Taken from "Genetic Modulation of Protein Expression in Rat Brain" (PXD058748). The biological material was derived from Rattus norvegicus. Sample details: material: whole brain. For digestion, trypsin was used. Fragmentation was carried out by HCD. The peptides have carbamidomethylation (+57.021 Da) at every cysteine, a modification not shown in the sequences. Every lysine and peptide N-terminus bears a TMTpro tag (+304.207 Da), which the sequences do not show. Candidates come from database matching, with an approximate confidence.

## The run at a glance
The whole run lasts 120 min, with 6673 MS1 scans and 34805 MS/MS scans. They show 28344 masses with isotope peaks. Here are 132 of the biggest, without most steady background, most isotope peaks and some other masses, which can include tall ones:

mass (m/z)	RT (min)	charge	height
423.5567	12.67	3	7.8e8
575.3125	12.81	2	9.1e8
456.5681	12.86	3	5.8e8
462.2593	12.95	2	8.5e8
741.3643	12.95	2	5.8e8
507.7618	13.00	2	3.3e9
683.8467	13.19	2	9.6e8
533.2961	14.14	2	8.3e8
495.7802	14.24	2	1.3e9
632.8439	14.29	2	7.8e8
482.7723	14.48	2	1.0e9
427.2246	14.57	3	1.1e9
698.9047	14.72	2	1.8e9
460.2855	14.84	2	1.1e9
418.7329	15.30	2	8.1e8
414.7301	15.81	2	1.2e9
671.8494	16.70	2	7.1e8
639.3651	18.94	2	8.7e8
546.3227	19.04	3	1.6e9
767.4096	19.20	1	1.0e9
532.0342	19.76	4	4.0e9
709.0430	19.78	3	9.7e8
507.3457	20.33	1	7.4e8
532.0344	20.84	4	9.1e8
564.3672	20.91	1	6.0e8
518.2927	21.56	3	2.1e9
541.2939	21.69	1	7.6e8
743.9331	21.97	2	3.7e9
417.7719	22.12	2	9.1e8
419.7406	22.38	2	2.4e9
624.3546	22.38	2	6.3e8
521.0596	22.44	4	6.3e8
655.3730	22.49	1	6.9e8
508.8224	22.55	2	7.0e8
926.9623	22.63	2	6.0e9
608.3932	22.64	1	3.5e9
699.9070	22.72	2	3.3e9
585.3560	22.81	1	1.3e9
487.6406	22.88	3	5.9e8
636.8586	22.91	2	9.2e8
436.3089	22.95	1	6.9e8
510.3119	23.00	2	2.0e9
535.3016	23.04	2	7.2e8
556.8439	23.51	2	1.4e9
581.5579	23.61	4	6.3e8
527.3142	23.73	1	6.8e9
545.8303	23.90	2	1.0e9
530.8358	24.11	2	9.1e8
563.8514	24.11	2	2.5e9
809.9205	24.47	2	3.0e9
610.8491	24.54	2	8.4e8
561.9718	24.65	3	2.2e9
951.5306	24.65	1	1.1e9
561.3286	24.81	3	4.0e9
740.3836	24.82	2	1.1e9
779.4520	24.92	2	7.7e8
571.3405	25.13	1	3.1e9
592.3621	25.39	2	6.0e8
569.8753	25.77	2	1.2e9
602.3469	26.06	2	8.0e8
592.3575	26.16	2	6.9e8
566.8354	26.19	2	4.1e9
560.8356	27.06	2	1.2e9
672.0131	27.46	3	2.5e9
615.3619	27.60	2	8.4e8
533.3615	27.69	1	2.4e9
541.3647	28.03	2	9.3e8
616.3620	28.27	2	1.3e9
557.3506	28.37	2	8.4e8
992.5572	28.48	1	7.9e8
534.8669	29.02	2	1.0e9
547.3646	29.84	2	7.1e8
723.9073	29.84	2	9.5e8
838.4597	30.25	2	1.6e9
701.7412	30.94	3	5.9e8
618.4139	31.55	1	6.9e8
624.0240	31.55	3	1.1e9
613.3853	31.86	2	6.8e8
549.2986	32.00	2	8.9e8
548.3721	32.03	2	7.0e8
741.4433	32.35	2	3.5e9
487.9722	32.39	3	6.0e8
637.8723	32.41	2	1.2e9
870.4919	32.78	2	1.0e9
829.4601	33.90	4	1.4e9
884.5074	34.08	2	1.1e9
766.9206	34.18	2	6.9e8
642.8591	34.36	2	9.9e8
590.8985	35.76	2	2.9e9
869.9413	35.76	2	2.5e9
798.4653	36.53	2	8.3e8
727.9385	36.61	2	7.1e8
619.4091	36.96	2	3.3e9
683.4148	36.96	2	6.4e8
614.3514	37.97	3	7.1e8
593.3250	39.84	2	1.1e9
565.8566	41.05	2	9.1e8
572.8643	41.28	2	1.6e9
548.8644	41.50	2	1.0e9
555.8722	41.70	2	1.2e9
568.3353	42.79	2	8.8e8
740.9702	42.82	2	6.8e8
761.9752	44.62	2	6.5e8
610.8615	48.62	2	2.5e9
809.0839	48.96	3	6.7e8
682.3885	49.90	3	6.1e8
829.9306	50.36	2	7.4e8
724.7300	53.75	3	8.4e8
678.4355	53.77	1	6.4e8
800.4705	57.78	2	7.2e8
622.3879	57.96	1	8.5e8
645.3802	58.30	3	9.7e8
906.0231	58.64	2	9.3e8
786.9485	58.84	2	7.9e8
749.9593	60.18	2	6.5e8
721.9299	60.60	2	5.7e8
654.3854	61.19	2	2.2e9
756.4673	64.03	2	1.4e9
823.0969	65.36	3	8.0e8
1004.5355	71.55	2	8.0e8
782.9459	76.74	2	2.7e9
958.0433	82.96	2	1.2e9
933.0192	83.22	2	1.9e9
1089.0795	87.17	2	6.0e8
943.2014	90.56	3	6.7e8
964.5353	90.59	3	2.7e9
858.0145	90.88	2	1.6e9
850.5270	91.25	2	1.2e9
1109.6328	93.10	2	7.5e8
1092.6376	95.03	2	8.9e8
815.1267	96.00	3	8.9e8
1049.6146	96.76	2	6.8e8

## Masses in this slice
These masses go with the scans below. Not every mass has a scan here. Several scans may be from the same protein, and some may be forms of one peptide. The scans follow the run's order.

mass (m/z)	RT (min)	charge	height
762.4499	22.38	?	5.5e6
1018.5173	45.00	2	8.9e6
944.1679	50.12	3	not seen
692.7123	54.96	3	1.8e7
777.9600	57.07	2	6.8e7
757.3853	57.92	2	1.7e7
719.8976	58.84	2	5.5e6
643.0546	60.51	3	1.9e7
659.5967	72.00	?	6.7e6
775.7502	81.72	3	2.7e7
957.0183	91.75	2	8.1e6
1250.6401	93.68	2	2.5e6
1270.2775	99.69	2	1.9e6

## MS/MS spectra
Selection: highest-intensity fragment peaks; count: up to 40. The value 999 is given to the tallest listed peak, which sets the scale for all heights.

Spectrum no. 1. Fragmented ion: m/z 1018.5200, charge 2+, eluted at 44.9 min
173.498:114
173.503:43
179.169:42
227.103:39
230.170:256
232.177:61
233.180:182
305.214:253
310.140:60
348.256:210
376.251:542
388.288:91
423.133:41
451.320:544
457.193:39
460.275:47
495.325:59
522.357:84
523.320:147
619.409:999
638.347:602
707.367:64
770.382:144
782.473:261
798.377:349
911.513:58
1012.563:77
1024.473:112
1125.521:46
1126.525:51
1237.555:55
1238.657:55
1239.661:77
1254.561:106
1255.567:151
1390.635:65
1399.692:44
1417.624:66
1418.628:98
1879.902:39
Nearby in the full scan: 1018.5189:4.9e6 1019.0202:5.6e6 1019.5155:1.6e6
Labelled peaks: 451.320: y(1) | 522.357: y(2) | 619.409: y(3) | 782.473: y(4) | 911.513: y(5) | 1012.563: y(6) | 1238.657: y(8) | 376.251: b(1) | 523.320: b(2) | 638.347: b(3) | 798.377: b(4) | 1024.473: b(6) | 1125.521: b(7) | 1254.561: b(8) | 1417.624: b(9) | 348.256: a(1) | 495.325: a(2) | 770.382: a(4) | 227.103: internal PE | 423.133: internal FDC | 457.193: internal PETE | 305.214: tag ion | 1126.525: b(7) isotope | 1239.661: y(8) isotope | 1255.567: b(8) isotope | 1418.628: b(9) isotope
Peptide: AFDCPETEYPAK, probability 99%
Protein: Nardilysin (Nrdc, P47245)

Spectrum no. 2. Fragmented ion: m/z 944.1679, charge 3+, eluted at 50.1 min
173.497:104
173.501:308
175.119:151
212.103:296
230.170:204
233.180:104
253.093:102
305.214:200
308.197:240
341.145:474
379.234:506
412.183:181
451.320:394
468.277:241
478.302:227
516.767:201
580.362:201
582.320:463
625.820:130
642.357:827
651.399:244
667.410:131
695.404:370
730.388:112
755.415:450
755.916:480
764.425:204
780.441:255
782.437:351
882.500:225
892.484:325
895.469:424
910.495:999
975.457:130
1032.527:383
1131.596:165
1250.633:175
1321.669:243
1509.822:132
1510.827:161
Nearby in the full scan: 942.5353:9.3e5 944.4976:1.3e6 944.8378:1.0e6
Labelled peaks: 451.320: y(1) | 580.362: y(2) | 651.399: y(3) | 780.441: y(4) | 895.469: y(5) | 1032.527: y(6) | 516.767: y(6)²⁺ | 1131.596: y(7) | 1509.822: y(11) | 755.415: y(11)²⁺ | 468.277: b(1) | 582.320: b(2) | 695.404: b(3) | 782.437: b(4) | 910.495: b(5) | 1250.633: b(8) | 1321.669: b(9) | 764.425: b(4)-H2O | 892.484: b(5)-H2O | 667.410: a(3) | 882.500: a(5) | 212.103: internal PN | 253.093: internal HD | 308.197: internal PPL | 341.145: internal PNE | 379.234: internal APPL | 412.183: internal PNEA | 478.302: internal PPLAV | 305.214: tag ion | 755.916: y(11)²⁺ isotope | 1510.827: y(11) isotope
Peptide: YNLSQPNEAPPLAVHDEAEK, probability 99%
Protein: Regulatory factor X1 (Rfx1, D3ZQ82)

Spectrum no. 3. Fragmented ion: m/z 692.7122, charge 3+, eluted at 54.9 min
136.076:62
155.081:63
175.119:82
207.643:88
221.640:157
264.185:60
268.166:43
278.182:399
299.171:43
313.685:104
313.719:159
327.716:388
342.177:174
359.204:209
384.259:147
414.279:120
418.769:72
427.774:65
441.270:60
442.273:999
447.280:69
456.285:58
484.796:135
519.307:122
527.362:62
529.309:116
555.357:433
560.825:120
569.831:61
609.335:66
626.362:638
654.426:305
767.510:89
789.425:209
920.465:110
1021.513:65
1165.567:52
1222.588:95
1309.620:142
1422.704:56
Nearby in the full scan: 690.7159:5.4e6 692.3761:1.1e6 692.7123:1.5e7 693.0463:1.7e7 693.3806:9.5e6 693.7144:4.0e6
Labelled peaks: 175.119: y(1) | 359.204: y(3) | 529.309: y(5) | 626.362: y(6) | 313.685: y(6)²⁺ | 789.425: y(7) | 920.465: y(8) | 1021.513: y(9) | 1165.567: y(11) | 1222.588: y(12) | 1309.620: y(13) | 1422.704: y(14) | 442.273: b(1) | 221.640: b(1)²⁺ | 555.357: b(2) | 278.182: b(2)²⁺ | 654.426: b(3) | 327.716: b(3)²⁺ | 767.510: b(4) | 384.259: b(4)²⁺ | 427.774: b(5)²⁺ | 456.285: b(6)²⁺ | 484.796: b(7)²⁺ | 342.177: y(3)-NH3 | 609.335: y(6)-NH3 | 418.769: b(5)-H2O²⁺ | 447.280: b(6)-H2O²⁺ | 519.307: b(8)-H2O²⁺ | 569.831: b(9)-H2O²⁺ | 414.279: a(1) | 527.362: a(2) | 155.081: internal PG | 268.166: internal PGL | 136.076: Y immonium
Peptide: HIVLSGGSTMYPGLPSR, probability 99%
Protein: Actin-related protein 2 (Actr2, Q5M7U6)

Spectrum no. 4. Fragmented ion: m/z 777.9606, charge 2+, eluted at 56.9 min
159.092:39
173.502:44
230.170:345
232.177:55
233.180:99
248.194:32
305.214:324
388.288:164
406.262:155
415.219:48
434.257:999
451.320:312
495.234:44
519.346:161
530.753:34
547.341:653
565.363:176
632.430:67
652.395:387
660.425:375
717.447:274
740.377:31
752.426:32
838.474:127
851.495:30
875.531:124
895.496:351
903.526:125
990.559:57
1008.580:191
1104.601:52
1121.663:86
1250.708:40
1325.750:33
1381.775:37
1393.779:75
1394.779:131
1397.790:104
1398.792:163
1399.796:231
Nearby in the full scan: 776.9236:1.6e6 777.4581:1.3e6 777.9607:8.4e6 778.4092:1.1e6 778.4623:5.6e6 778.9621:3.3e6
Labelled peaks: 451.320: y(1) | 565.363: y(2) | 652.395: y(3) | 838.474: y(4) | 895.496: y(5) | 1008.580: y(6) | 1121.663: y(7) | 434.257: b(1) | 547.341: b(2) | 660.425: b(3) | 717.447: b(4) | 903.526: b(5) | 990.559: b(6) | 1104.601: b(7) | 406.262: a(1) | 519.346: a(2) | 632.430: a(3) | 875.531: a(5) | 159.092: W immonium | 305.214: tag ion
Peptide: EIIGWSNK, probability 99%
Protein: Glutamate decarboxylase 1 (Gad1, P18088)

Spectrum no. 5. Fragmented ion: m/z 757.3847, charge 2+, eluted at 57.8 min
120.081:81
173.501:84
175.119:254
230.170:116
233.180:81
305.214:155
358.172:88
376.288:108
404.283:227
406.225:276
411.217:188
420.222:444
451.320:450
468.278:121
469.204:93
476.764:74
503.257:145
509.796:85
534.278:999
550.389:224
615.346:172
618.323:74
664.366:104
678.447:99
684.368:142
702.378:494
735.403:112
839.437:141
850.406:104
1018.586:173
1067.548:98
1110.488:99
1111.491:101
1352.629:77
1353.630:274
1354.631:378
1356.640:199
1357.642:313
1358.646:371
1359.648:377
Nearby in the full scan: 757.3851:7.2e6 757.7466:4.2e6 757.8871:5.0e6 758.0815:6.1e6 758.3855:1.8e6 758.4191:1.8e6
Labelled peaks: 175.119: y(1) | 503.257: y(4) | 850.406: y(7) | 1110.488: y(9) | 404.283: b(1) | 664.366: b(3) | 735.403: b(4) | 358.172: y(3)-NH3 | 376.288: a(1) | 120.081: F immonium | 305.214: tag ion | 1111.491: y(9) isotope
Peptide: VMEAFEQAER, probability 99%
Protein: 2-oxoisovalerate dehydrogenase subunit alpha, mitochondrial (Bckdha, P11960)

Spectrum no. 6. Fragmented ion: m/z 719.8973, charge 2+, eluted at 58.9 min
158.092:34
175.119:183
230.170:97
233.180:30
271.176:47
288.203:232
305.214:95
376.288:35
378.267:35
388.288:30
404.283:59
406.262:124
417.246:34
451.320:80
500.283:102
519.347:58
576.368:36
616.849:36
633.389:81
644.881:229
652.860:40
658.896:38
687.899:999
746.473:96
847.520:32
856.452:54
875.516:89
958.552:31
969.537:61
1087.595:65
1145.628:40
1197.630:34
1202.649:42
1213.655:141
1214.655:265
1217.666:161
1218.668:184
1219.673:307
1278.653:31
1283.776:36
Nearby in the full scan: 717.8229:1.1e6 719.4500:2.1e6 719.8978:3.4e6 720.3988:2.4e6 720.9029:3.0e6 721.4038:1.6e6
Labelled peaks: 175.119: y(1) | 288.203: y(2) | 417.246: y(3) | 406.262: b(1) | 519.347: b(2) | 576.368: b(3) | 633.389: b(4) | 746.473: b(5) | 875.516: b(6) | 158.092: y(1)-NH3 | 271.176: y(2)-NH3 | 500.283: y(4)-CH4SO | 856.452: y(8)-CH4SO | 969.537: y(9)-CH4SO | 958.552: b(7)-CH4SO | 1087.595: b(8)-CH4SO | 378.267: a(1) | 847.520: a(6) | 687.899: precursor-CH4SO²⁺ | 305.214: tag ion
Peptide: TLGGLEM[+15.9949]ELR, probability 99%
Protein: Hypoxia up-regulated protein 1 (Hyou1, Q63617)

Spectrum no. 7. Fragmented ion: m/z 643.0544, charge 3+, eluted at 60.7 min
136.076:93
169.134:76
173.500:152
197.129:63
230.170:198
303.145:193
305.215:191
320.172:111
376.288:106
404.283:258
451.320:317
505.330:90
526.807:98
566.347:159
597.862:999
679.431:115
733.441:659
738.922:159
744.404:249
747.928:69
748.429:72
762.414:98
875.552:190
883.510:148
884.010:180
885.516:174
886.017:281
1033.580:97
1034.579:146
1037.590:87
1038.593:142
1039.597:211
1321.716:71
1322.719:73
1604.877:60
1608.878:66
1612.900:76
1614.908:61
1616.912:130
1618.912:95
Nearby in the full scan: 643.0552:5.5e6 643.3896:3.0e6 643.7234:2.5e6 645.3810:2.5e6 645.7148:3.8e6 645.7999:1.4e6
Labelled peaks: 451.320: y(1) | 566.347: y(2) | 679.431: y(3) | 875.552: y(5) | 597.862: y(7)²⁺ | 404.283: b(1) | 505.330: b(2) | 733.441: b(4) | 526.807: b(6)²⁺ | 738.922: b(10)²⁺ | 376.288: a(1) | 169.134: internal PV-CO | 197.129: internal PV | 320.172: internal YR | 136.076: Y immonium | 305.215: tag ion
Peptide: VTLDYRPVIDK, probability 99%
Protein: Succinate dehydrogenase [ubiquinone] flavoprotein subunit, mitochondrial (Sdha, Q920L2)

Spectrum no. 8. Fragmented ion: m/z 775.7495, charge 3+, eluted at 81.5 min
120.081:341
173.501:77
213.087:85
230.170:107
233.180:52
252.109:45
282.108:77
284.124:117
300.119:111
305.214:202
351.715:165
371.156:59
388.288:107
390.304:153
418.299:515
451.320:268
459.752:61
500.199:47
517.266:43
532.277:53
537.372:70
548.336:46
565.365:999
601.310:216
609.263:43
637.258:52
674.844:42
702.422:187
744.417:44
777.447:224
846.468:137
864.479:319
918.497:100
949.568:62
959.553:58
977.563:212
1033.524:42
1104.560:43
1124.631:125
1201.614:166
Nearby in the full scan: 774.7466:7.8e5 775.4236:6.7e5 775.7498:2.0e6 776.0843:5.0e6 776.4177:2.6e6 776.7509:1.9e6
Labelled peaks: 451.320: y(1) | 702.422: y(3) | 351.715: y(3)²⁺ | 918.497: y(5) | 459.752: y(5)²⁺ | 1033.524: y(6) | 517.266: y(6)²⁺ | 1104.560: y(7) | 1201.614: y(8) | 601.310: y(8)²⁺ | 674.844: y(9)²⁺ | 418.299: b(1) | 565.365: b(2) | 777.447: b(4) | 864.479: b(5) | 977.563: b(6) | 1124.631: b(7) | 548.336: y(2)-NH3 | 846.468: b(5)-H2O | 959.553: b(6)-H2O | 390.304: a(1) | 537.372: a(2) | 949.568: a(6) | 213.087: internal PD | 252.109: internal HN | 282.108: internal PDS-H2O | 284.124: internal PAD | 300.119: internal PDS | 371.156: internal PADS | 500.199: internal PADSE | 637.258: internal PADSEH | 120.081: F immonium | 305.214: tag ion
Peptide: LFPDSLFPADSEHNK, probability 99%
Protein: Mitogen-activated protein kinase 10 (Mapk10, P49187)

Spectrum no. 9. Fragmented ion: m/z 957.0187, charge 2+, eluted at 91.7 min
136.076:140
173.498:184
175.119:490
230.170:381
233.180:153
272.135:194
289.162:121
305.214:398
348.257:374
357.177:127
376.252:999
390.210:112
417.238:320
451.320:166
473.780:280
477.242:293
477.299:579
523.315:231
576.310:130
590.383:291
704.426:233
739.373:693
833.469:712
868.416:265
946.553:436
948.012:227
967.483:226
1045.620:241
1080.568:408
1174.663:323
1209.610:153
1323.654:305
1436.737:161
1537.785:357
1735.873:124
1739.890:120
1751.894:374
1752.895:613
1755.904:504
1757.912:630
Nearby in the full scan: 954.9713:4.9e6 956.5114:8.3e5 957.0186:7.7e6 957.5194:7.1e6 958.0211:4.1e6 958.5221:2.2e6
Labelled peaks: 175.119: y(1) | 289.162: y(2) | 390.210: y(3) | 477.242: y(4) | 576.310: y(5) | 739.373: y(6) | 868.416: y(7) | 967.483: y(8) | 1080.568: y(9) | 1209.610: y(10) | 1323.654: y(11) | 1436.737: y(12) | 1537.785: y(13) | 376.252: b(1) | 477.299: b(2) | 590.383: b(3) | 704.426: b(4) | 833.469: b(5) | 946.553: b(6) | 1045.620: b(7) | 1174.663: b(8) | 272.135: y(2)-NH3 | 348.257: a(1) | 948.012: precursor-H2O²⁺ | 357.177: internal LNE | 136.076: Y immonium | 305.214: tag ion
Peptide: ATLNELVEYVSTNR, probability 99%
Protein: Serine/threonine-protein phosphatase 2A 56 kDa regulatory subunit (Ppp2r5a, D3ZDI7)

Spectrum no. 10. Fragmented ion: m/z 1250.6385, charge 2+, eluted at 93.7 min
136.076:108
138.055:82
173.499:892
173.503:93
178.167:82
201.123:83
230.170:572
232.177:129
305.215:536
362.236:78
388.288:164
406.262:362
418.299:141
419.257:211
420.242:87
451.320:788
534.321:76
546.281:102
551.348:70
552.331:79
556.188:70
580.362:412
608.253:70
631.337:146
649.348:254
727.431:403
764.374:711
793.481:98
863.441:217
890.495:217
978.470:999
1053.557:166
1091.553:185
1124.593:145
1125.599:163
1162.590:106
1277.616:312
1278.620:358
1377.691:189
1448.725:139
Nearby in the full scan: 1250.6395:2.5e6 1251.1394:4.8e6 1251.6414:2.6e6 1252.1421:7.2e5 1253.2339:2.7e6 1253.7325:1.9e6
Labelled peaks: 451.320: y(1) | 580.362: y(2) | 727.431: y(3) | 890.495: y(4) | 1053.557: y(5) | 1124.593: y(6) | 406.262: b(1) | 534.321: b(2) | 649.348: b(3) | 764.374: b(4) | 863.441: b(5) | 978.470: b(6) | 1091.553: b(7) | 1162.590: b(8) | 1277.616: b(9) | 631.337: b(3)-H2O | 136.076: Y immonium | 305.215: tag ion | 1125.599: y(6) isotope | 1278.620: b(9) isotope
Peptide: TQDDVDIADVAYYFEK, probability 99%
Protein: Epithelial cell adhesion molecule (Epcam, O55159)

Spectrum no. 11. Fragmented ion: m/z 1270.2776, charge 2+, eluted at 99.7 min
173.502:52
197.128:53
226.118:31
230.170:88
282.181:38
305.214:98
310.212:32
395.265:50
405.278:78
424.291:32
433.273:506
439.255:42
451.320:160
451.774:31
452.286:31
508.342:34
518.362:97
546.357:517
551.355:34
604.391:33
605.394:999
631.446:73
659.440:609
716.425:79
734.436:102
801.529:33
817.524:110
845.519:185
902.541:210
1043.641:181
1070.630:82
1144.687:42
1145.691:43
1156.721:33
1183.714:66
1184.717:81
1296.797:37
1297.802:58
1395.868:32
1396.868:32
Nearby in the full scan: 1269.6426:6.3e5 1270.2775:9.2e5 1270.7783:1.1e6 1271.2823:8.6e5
Labelled peaks: 451.320: y(1) | 508.342: y(2) | 605.394: y(3) | 734.436: y(4) | 1043.641: y(7) | 1144.687: y(8) | 433.273: b(1) | 546.357: b(2) | 659.440: b(3) | 845.519: b(4) | 902.541: b(5) | 1070.630: b(7) | 1183.714: b(8) | 1296.797: b(9) | 1395.868: b(10) | 716.425: y(4)-H2O | 405.278: a(1) | 518.362: a(2) | 631.446: a(3) | 817.524: a(4) | 197.128: internal PV | 226.118: internal GPA | 282.181: internal PAL | 310.212: internal PVL | 395.265: internal PALL | 439.255: internal PVLE | 305.214: tag ion | 1145.691: y(8) isotope | 1184.717: b(8) isotope | 1297.802: b(9) isotope | 1396.868: b(10) isotope
Peptide: QLLWGPALLVTPVLEPGK, probability 99%
Protein: Lysosomal alpha-glucosidase (Gaa, A6HL76)

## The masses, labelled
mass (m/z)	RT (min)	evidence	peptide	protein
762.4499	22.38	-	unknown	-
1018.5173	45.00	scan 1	AFDCPETEYPAK	Nrdc
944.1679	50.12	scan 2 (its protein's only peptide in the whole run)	YNLSQPNEAPPLAVHDEAEK	Rfx1 (rests on one peptide)
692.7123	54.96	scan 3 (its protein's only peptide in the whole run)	HIVLSGGSTMYPGLPSR	Actr2 (rests on one peptide)
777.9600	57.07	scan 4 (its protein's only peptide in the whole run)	EIIGWSNK	Gad1 (rests on one peptide)
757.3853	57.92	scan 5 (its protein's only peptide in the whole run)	VMEAFEQAER	Bckdha (rests on one peptide)
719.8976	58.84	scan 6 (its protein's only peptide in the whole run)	TLGGLEM[+15.9949]ELR	Hyou1 (rests on one peptide)
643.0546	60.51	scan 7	VTLDYRPVIDK	Sdha
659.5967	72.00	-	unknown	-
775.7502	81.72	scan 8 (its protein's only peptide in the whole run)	LFPDSLFPADSEHNK	Mapk10 (rests on one peptide)
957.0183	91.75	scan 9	ATLNELVEYVSTNR	Ppp2r5a
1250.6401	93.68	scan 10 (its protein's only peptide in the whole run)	TQDDVDIADVAYYFEK	Epcam (rests on one peptide)
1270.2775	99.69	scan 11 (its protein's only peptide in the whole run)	QLLWGPALLVTPVLEPGK	Gaa (rests on one peptide)